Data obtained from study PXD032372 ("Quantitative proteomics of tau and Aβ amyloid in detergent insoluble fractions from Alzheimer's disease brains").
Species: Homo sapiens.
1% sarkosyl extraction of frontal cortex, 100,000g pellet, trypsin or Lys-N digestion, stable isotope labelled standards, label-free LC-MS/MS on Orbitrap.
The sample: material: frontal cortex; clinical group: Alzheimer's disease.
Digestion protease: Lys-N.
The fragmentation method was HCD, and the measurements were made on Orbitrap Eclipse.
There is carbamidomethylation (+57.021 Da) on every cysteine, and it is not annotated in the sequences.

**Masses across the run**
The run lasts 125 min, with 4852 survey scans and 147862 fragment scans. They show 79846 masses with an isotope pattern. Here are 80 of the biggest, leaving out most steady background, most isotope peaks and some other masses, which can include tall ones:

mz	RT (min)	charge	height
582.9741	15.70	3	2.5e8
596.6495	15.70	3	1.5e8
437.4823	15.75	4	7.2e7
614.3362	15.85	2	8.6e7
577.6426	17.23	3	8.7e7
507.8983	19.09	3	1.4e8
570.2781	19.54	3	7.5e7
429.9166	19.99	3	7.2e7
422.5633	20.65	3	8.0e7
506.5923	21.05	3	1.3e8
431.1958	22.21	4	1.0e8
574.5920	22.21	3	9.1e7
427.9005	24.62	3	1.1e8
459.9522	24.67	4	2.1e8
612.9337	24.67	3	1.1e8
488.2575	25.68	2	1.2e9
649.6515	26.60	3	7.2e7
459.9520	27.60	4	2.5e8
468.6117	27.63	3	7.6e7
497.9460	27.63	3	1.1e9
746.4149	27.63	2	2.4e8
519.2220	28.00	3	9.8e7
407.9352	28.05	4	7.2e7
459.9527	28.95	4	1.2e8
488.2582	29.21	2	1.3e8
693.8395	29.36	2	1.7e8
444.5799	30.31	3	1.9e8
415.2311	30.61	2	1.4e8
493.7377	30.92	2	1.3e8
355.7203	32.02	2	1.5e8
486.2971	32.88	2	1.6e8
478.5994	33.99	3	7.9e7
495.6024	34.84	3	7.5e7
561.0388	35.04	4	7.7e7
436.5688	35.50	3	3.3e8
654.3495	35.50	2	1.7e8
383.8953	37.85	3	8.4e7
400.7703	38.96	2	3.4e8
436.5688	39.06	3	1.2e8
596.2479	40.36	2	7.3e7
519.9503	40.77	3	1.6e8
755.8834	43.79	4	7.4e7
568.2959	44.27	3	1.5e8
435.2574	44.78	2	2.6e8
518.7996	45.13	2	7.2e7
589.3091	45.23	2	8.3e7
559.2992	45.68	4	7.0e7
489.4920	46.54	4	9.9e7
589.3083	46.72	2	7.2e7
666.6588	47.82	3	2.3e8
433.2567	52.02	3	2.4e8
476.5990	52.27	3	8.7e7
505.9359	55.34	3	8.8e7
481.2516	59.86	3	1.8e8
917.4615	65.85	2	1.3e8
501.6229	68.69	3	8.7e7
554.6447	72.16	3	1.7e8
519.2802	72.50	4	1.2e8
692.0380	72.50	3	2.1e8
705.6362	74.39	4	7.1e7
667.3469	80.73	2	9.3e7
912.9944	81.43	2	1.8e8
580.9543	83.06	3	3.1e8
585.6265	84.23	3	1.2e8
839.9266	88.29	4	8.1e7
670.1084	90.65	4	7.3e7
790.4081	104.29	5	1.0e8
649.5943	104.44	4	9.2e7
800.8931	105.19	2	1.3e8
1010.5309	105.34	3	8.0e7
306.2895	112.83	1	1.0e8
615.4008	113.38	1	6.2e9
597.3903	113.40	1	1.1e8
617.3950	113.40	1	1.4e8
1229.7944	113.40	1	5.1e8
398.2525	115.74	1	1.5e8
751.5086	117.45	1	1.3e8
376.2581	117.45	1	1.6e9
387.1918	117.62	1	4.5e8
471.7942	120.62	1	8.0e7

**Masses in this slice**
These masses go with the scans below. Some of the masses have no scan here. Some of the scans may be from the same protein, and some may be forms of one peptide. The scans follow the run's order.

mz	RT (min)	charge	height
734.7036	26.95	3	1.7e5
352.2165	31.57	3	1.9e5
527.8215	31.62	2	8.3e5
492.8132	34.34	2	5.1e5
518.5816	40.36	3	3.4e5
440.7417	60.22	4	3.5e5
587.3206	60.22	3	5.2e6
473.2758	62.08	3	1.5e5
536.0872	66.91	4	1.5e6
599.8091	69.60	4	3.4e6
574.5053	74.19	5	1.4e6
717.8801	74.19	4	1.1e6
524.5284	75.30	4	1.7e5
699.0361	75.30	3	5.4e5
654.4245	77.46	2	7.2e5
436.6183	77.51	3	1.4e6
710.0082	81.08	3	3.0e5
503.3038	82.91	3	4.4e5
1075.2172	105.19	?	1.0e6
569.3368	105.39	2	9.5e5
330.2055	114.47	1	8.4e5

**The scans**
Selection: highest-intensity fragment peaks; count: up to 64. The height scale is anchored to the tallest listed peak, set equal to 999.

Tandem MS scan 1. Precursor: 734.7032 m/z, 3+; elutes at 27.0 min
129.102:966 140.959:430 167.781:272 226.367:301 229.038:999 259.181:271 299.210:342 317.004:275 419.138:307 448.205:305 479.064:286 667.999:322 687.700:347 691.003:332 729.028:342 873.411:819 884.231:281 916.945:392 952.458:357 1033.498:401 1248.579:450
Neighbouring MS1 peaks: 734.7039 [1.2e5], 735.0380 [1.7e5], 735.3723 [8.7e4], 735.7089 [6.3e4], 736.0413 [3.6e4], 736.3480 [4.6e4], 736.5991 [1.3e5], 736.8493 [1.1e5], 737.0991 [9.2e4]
Sequence: KAVASPEATVSQTDENKARAE
Confidence: 90%
Competing matches: none
Source protein: WASH complex subunit 2A (WASHC2A, Q641Q2) (or a close relative)
Matched peaks: b3 = 299.210, precursor-NH3^3 = 729.028, y16^2 = 873.411, y17^2 = 916.945, y18^2 = 952.458, y9 = 1033.498, y11 = 1248.579

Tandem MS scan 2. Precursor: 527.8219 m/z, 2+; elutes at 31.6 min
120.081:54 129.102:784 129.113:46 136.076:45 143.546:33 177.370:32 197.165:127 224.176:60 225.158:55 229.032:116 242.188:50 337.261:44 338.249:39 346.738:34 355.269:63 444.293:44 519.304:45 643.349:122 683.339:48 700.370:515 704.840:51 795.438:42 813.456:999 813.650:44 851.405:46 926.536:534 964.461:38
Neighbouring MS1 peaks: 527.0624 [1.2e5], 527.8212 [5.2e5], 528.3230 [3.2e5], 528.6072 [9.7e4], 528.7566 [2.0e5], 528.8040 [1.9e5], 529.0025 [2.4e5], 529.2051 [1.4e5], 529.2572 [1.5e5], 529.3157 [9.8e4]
Sequence: KLLGPRGNSL
Confidence: 90%
Competing matches: none
Source protein: KH domain-containing, RNA-binding, signal transduction-associated protein 2 (KHDRBS2, Q5VWX1) (or a close relative)
Matched peaks: immonium R = 129.113, b2-H2O = 224.176, b2-NH3 = 225.158, b2 = 242.188, b3-H2O = 337.261, b3 = 355.269, precursor-NH3^2 = 519.304, y6 = 643.349, y7-NH3 = 683.339, y7 = 700.370, y8-H2O = 795.438, y8 = 813.456, y9 = 926.536

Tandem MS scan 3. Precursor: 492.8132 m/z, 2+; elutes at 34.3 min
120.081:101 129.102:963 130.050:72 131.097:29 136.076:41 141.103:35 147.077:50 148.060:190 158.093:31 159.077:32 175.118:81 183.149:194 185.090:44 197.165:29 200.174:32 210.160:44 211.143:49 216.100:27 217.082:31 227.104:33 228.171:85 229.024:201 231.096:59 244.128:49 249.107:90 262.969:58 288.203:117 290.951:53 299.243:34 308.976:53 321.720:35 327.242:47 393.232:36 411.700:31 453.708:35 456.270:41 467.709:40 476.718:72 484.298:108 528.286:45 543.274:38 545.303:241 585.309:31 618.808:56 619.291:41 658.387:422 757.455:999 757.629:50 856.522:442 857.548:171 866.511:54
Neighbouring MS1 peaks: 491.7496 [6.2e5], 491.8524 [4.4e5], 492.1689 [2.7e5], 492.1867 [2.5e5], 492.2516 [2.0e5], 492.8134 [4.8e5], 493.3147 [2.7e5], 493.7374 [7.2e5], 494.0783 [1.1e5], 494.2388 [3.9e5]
Sequence: KVVLQELR
Confidence: 90%
Competing matches: none
Matched peaks: y1-NH3 = 158.093, y1 = 175.118, a2 = 200.174, b2-H2O = 210.160, b2-NH3 = 211.143, b2 = 228.171, y2 = 288.203, a3 = 299.243, b3 = 327.242, precursor-NH3^2 = 484.298, y4 = 545.303, y5 = 658.387, y6 = 757.455, y7 = 856.522

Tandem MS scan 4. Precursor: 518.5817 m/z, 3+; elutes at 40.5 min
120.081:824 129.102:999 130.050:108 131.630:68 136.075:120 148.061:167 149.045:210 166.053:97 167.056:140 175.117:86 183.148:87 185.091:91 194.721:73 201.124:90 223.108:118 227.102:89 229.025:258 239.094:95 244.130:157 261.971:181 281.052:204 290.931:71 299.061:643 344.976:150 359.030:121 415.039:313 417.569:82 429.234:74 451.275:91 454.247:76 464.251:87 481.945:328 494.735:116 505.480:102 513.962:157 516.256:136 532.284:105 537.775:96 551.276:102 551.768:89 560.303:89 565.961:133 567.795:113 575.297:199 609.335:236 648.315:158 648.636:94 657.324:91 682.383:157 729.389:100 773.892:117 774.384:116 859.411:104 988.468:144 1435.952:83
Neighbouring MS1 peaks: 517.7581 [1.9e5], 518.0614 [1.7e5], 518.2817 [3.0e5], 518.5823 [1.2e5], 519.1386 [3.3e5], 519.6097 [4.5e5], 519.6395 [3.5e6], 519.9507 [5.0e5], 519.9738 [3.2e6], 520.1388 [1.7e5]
Sequence: KKTEEAGDEIETFG
Confidence: 90%
Competing matches: none
Matched peaks: immonium F = 120.081, b2^2 = 129.102, y2 = 223.108, b9^2 = 494.735, b10^2 = 551.276, b12-H2O^2 = 657.324, b8 = 859.411, b9 = 988.468

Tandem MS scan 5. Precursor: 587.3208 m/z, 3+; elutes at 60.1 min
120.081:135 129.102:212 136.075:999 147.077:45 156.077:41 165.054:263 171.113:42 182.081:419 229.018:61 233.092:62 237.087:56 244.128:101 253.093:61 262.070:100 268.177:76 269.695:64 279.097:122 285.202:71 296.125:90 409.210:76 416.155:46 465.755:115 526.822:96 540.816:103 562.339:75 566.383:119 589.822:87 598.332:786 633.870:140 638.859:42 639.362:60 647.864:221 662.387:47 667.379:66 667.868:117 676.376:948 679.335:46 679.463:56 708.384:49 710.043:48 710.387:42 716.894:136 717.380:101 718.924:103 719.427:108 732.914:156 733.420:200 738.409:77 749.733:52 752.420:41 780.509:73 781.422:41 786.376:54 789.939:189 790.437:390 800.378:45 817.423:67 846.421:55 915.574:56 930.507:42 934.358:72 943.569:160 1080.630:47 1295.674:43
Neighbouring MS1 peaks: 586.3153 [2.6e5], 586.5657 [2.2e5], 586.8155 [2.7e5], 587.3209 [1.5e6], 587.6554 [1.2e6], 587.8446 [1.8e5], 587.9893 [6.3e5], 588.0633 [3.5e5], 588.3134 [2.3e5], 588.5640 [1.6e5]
Sequence: KRPAILTYHDVGLNY
Confidence: 99%
Competing matches: none
Source protein: Protein NDRG2 (NDRG2, Q9UN36)
Matched peaks: immonium Y = 136.075, GL internal = 171.113, y1 = 182.081, HD internal = 253.093, b2-NH3 = 268.177, y2-NH3 = 279.097, b2 = 285.202, y2 = 296.125, y3 = 409.210, YHD internal = 416.155, b9^2 = 540.816, b5 = 566.383, b10-NH3^2 = 589.822, b10^2 = 598.332, b11-H2O^2 = 638.859, b11-NH3^2 = 639.362, b11^2 = 647.864, b12-H2O^2 = 667.379, b12-NH3^2 = 667.868, b12^2 = 676.376, b6 = 679.463, b13^2 = 732.914, b13^2 13C = 733.420, b7 = 780.509, b14-NH3^2 = 781.422, b14^2 = 789.939, a8 = 915.574, b8 = 943.569, b9 = 1080.630

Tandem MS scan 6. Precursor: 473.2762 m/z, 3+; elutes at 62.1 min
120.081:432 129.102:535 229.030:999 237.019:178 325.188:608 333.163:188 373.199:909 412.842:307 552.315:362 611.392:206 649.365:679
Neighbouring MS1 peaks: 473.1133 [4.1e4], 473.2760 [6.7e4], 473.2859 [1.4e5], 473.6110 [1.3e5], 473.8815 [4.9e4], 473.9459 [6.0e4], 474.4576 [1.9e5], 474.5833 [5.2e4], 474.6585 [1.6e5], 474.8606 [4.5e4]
Sequence: KNILAAASPYIRT
Confidence: 90%
Competing matches: none
Source protein: Gigaxonin (GAN, Q9H2C0)
Matched peaks: y5^2 = 325.188, y4 = 552.315, b6 = 611.392, y5 = 649.365

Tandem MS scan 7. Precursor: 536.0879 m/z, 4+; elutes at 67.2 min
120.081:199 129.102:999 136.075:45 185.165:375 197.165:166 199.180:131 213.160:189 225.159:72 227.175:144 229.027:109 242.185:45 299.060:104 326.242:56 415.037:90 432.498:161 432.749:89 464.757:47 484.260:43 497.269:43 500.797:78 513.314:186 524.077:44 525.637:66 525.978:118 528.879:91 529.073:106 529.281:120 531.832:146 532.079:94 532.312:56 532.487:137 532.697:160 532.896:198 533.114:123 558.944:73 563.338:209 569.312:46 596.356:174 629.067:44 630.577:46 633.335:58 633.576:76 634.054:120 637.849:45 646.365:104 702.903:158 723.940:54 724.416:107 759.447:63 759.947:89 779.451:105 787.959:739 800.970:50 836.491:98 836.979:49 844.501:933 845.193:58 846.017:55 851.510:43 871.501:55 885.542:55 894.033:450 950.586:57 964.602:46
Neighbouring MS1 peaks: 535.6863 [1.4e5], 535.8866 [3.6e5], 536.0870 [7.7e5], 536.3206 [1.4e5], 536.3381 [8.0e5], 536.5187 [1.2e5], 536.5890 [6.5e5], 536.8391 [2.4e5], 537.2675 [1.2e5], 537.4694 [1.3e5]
Sequence: KIIVLGLLPRGEKPNPLRQ
Confidence: 99%
Competing matches: none
Source protein: Platelet-activating factor acetylhydrolase IB subunit alpha2 (PAFAH1B2, P68402)
Matched peaks: IV-CO internal = 185.165, II-CO internal = 199.180, IV internal = 213.160, b2-NH3 = 225.159, II internal = 227.175, b2 = 242.185, IIV internal = 326.242, y4 = 513.314, y14^3 = 525.637, precursor-NH3^4 = 531.832, precursor-NH3^4 13C = 532.079, y15^3 = 563.338, y16^3 = 596.356, y17^3 = 634.054, y11-NH3^2 = 637.849, y11^2 = 646.365, y12^2 = 702.903, y6 = 724.416, y13^2 = 759.447, y13^2 13C = 759.947, y14-NH3^2 = 779.451, y14^2 = 787.959, y15^2 = 844.501, y16^2 = 894.033, y17^2 = 950.586

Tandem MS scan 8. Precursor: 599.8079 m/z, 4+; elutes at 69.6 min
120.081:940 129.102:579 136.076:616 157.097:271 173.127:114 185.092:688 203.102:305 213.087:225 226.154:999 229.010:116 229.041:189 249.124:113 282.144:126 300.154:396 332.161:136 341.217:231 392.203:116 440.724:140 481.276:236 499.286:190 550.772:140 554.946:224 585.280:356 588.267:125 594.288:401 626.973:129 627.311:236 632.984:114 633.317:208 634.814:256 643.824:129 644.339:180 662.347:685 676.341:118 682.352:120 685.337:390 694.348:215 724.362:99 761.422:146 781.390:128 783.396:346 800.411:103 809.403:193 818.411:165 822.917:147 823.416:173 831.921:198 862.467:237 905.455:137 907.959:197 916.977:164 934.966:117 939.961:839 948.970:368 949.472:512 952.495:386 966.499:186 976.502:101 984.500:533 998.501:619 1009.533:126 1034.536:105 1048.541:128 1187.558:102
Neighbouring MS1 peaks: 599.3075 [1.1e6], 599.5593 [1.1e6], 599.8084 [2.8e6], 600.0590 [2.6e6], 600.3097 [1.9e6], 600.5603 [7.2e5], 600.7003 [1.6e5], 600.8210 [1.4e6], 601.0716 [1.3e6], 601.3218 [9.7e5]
Sequence: KTHSVETPYGSVTFTVYGTPKP
Confidence: 99%
Competing matches: none
Source protein: a variant or close relative of Protein NDRG2 (NDRG2, Q9UN36)
Matched peaks: immonium F = 120.081, immonium Y = 136.076, y2-H2O = 226.154, TF internal = 249.124, y3 = 341.217, b7^2 = 392.203, b8^2 = 440.724, y5-H2O = 481.276, y5 = 499.286, b10^2 = 550.772, b11-H2O^2 = 585.280, b11^2 = 594.288, b17^3 = 633.317, b12-H2O^2 = 634.814, b12^2 = 643.824, y6-H2O = 644.339, y6 = 662.347, b6 = 682.352, b13-H2O^2 = 685.337, b13^2 = 694.348, y7 = 761.422, b7 = 783.396, b15-H2O^2 = 809.403, b15^2 = 818.411, y8 = 862.467, b17^2 = 949.472, y9 = 1009.533, b11 = 1187.558

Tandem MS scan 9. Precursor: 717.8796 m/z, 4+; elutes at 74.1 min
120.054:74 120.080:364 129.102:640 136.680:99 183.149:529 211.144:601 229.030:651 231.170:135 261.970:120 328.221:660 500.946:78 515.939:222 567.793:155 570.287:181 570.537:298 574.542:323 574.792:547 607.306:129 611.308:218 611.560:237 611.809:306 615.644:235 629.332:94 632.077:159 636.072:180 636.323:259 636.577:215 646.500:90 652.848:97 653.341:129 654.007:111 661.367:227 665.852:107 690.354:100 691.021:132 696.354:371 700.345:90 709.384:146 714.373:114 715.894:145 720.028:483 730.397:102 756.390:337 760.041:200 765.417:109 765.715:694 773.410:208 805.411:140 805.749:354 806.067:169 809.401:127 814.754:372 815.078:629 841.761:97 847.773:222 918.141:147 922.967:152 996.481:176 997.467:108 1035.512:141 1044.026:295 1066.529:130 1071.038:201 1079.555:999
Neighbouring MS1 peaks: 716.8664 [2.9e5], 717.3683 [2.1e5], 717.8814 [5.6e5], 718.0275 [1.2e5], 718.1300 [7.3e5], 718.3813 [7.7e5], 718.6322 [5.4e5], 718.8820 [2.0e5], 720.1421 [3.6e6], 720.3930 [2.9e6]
Sequence: KAVESLRAISHEHSPSDLEAHFVPLV
Confidence: 90%
Competing matches: none
Source protein: Serine/threonine-protein phosphatase 2A 65 kDa regulatory subunit A alpha isoform (PPP2R1A, P30153)
Matched peaks: immonium F = 120.080, y2 = 231.170, y3 = 328.221, b14^3 = 515.939, b17^3 = 615.644, b12-NH3^2 = 652.848, b18^3 = 653.341, b12^2 = 661.367, b19^3 = 696.354, b20^3 = 720.028, b21^3 = 765.715, b14^2 = 773.410, b22^3 = 814.754, b23^3 = 847.773, b17^2 = 922.967, b19-NH3^2 = 1035.512, b19^2 = 1044.026, b20-NH3^2 = 1071.038, b20^2 = 1079.555

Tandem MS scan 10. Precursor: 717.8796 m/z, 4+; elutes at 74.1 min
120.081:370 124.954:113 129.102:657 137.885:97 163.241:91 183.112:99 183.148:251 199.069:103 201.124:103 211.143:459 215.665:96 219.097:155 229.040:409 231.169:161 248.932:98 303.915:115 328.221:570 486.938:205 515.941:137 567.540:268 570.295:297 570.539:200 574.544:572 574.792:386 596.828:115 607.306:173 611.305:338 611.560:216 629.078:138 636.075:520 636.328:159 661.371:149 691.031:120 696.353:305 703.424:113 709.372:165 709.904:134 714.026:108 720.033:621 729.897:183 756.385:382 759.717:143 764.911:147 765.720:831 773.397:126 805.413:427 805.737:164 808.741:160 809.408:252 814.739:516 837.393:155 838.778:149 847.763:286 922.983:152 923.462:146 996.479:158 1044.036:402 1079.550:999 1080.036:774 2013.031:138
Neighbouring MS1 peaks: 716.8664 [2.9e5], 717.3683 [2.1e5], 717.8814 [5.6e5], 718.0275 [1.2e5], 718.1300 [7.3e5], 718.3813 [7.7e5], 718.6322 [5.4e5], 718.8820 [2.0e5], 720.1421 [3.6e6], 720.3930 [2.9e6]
The same precursor as scan 9 and at about the same time. Shared peaks include that scan's b19^3, b20^2, b20^3, b21^3, b22^3, b23^3, y2 and y3.
Sequence: KAVESLRAISHEHSPSDLEAHFVPLV
Confidence: 90%
Competing matches: none
Source protein: Serine/threonine-protein phosphatase 2A 65 kDa regulatory subunit A alpha isoform (PPP2R1A, P30153)
Matched peaks: immonium F = 120.081, b2-NH3 = 183.112, y2 = 231.169, y3 = 328.221, b13^3 = 486.938, b14^3 = 515.941, b12^2 = 661.371, b19^3 = 696.353, b20^3 = 720.033, b13^2 = 729.897, b14-NH3^2 = 764.911, b21^3 = 765.720, b14^2 = 773.397, b22^3 = 814.739, b23^3 = 847.763, b17^2 = 922.983, b19^2 = 1044.036, b20^2 = 1079.550

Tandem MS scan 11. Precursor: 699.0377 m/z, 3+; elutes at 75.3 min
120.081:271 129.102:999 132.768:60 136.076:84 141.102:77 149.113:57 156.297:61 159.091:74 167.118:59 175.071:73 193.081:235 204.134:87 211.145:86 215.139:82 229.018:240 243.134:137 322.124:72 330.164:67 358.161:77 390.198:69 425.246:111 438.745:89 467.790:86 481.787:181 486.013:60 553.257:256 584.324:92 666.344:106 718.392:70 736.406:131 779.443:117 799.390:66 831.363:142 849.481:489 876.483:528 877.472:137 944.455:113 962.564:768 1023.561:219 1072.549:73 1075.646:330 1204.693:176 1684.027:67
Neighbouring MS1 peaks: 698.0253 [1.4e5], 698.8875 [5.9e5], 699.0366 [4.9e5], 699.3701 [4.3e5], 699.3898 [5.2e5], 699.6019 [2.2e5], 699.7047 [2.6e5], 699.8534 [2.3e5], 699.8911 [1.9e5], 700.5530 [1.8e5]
Sequence: KTIEDEDLKFPLIYGEGK
Confidence: 99%
Competing matches: none
Source protein: Protein phosphatase 1H (PPM1H, Q9ULR3)
Matched peaks: immonium F = 120.081, y1-H2O = 129.102, immonium Y = 136.076, y2 = 204.134, IED internal = 358.161, y4 = 390.198, y8^2 = 438.745, y5 = 553.257, y6 = 666.344, y8 = 876.483, b8 = 944.455, y9 = 1023.561, b9 = 1072.549
Looks chimeric with: KHLIEDLIIESS/2 at m/z 698.89, with y2 = 193.081, y3 = 322.124, b7 = 849.481, b8 = 962.564, b9 = 1075.646, b10 = 1204.693

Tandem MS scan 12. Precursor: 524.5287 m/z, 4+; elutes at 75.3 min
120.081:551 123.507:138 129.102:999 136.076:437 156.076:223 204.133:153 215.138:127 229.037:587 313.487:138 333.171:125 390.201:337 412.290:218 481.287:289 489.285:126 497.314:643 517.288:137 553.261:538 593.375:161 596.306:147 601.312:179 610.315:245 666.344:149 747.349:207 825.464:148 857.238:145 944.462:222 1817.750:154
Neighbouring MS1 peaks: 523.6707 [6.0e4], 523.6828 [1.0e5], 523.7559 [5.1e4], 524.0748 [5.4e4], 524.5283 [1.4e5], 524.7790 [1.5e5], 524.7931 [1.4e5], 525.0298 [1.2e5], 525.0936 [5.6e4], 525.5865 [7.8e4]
Same neutral mass as scan 11, at another charge and at about the same time. The peaks in common include that scan's b8, y2, y4, y5 and y6.
Sequence: KTIEDEDLKFPLIYGEGK
Confidence: 90%
Competing matches: none
Source protein: Protein phosphatase 1H (PPM1H, Q9ULR3)
Matched peaks: immonium F = 120.081, y1-H2O = 129.102, immonium Y = 136.076, y2 = 204.133, y3 = 333.171, y4 = 390.201, y5 = 553.261, b10-H2O^2 = 601.312, b10^2 = 610.315, y6 = 666.344, b8 = 944.462

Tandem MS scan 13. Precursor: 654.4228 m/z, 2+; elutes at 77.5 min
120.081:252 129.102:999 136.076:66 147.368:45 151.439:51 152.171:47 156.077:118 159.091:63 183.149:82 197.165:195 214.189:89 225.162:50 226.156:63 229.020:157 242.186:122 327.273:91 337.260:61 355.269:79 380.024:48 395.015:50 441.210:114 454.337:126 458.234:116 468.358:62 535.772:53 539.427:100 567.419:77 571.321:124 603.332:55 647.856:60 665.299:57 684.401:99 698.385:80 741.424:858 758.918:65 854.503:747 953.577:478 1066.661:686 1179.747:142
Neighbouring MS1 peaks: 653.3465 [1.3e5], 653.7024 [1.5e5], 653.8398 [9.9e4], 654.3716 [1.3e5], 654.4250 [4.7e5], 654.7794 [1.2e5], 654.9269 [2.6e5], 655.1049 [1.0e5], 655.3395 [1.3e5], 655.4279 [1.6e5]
Sequence: KIIVLGLLPRGE
Confidence: 99%
Competing matches: none
Source protein: Platelet-activating factor acetylhydrolase IB subunit alpha2 (PAFAH1B2, P68402)
Matched peaks: a2 = 214.189, b2-NH3 = 225.162, b2 = 242.186, a3 = 327.273, b3-H2O = 337.260, b3 = 355.269, y4-NH3 = 441.210, b4 = 454.337, y4 = 458.234, a5 = 539.427, b5 = 567.419, y5 = 571.321, y6 = 684.401, y7 = 741.424, y8 = 854.503, y9 = 953.577, y10 = 1066.661, y11 = 1179.747

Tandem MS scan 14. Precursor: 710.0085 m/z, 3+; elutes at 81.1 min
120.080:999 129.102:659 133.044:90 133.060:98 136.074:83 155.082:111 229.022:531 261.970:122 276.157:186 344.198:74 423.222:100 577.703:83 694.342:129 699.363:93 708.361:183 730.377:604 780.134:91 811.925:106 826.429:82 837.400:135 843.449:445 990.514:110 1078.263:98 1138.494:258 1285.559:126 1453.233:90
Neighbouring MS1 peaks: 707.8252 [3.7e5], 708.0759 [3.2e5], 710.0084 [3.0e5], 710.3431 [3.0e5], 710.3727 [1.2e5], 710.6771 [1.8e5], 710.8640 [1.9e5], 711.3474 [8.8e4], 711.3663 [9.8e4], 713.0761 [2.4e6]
Sequence: KVQSTADIFGDEEGDLFKE
Confidence: 90%
Competing matches: none
Source protein: WASH complex subunit 2A (WASHC2A, Q641Q2) (or a close relative)
Matched peaks: immonium F = 120.080, y2 = 276.157, y3 = 423.222, y6 = 708.361, b7 = 730.377, b8-NH3 = 826.429, y7 = 837.400, b8 = 843.449, b9 = 990.514, y10 = 1138.494, y11 = 1285.559

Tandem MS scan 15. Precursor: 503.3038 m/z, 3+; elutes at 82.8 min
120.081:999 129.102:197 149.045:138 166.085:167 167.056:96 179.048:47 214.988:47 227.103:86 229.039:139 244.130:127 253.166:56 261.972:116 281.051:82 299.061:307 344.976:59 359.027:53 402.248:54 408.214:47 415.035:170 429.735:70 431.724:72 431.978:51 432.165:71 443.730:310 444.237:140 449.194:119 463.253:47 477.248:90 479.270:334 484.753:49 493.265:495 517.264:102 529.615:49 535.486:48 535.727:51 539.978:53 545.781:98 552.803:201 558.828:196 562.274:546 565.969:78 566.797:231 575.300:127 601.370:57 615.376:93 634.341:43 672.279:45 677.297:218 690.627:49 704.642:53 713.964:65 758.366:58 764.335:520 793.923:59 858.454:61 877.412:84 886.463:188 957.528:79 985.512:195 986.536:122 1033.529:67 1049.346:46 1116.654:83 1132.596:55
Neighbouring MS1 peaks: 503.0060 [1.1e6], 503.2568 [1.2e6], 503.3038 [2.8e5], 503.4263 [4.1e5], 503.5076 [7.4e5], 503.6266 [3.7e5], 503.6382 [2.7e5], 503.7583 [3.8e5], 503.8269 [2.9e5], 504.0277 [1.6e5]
Sequence: KKNRIAIYELLF
Confidence: 90%
Competing matches: none
Source protein: Small ribosomal subunit protein eS10 (RPS10, P46783)
Matched peaks: immonium F = 120.081, b2^2 = 129.102, y1 = 166.085, b9^2 = 558.828, b10^2 = 615.376, b9 = 1116.654
Looks chimeric with: KGDGMRGLAVFISDIRNC/4 at m/z 503.00, with y1 = 179.048, y3 = 449.194, y4 = 562.274, y6 = 764.335, b9 = 886.463, b11 = 1132.596

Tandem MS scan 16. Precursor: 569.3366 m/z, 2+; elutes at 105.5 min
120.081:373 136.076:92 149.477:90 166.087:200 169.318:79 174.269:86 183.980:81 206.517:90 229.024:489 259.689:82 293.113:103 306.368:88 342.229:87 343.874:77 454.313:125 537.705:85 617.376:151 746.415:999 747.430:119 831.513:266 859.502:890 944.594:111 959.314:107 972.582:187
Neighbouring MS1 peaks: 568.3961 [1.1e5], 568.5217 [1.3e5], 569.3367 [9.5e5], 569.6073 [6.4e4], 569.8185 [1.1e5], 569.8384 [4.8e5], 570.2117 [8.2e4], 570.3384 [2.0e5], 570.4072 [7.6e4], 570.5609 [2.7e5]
Sequence: RIAIYELLF
Confidence: 98%
Competing matches: none
Source protein: Small ribosomal subunit protein eS10 (RPS10, P46783)
Matched peaks: immonium F = 120.081, immonium Y = 136.076, y1 = 166.087, YE internal = 293.113, b4 = 454.313, b5 = 617.376, b6 = 746.415, b7 = 859.502, a8 = 944.594, b8 = 972.582

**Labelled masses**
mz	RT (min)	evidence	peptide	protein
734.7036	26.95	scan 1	KAVASPEATVSQTDENKARAE	WASHC2A (or a close relative)
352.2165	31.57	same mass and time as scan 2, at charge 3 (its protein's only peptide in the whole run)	KLLGPRGNSL	KHDRBS2 (or a close relative) (rests on one peptide)
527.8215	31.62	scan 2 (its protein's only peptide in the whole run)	KLLGPRGNSL	KHDRBS2 (or a close relative) (rests on one peptide)
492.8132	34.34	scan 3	KVVLQELR	-
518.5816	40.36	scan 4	KKTEEAGDEIETFG	-
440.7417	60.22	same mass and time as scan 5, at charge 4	KRPAILTYHDVGLNY	NDRG2
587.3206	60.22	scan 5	KRPAILTYHDVGLNY	NDRG2
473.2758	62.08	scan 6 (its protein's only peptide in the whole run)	KNILAAASPYIRT	GAN (rests on one peptide)
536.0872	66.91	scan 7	KIIVLGLLPRGEKPNPLRQ	PAFAH1B2
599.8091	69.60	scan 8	KTHSVETPYGSVTFTVYGTPKP	a variant or close relative of NDRG2
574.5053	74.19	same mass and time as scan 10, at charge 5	KAVESLRAISHEHSPSDLEAHFVPLV	PPP2R1A
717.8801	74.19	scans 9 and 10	KAVESLRAISHEHSPSDLEAHFVPLV	PPP2R1A
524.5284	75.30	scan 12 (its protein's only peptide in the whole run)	KTIEDEDLKFPLIYGEGK	PPM1H (rests on one peptide)
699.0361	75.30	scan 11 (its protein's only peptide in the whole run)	KTIEDEDLKFPLIYGEGK	PPM1H (rests on one peptide)
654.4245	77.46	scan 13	KIIVLGLLPRGE	PAFAH1B2
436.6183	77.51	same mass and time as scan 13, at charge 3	KIIVLGLLPRGE	PAFAH1B2
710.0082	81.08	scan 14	KVQSTADIFGDEEGDLFKE	WASHC2A (or a close relative)
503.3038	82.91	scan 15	KKNRIAIYELLF	RPS10
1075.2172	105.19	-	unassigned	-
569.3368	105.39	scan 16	RIAIYELLF	RPS10
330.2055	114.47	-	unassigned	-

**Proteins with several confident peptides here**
- Scans 1 and 14: 2 peptides of WASH complex subunit 2A (WASHC2A, Q641Q2). These scans cover residues 475-514 of its 1341 residues. Each could also come from a close relative.
- Scans 5 and 8: 2 peptides of Protein NDRG2 (NDRG2, Q9UN36) or of its close relatives.
- Scans 7 and 13: 2 peptides of Platelet-activating factor acetylhydrolase IB subunit alpha2 (PAFAH1B2, P68402). These scans cover residues 133-151 of its 229 residues.
- Scans 15 and 16: 2 peptides of Small ribosomal subunit protein eS10 (RPS10, P46783). These scans cover residues 5-16 of its 165 residues.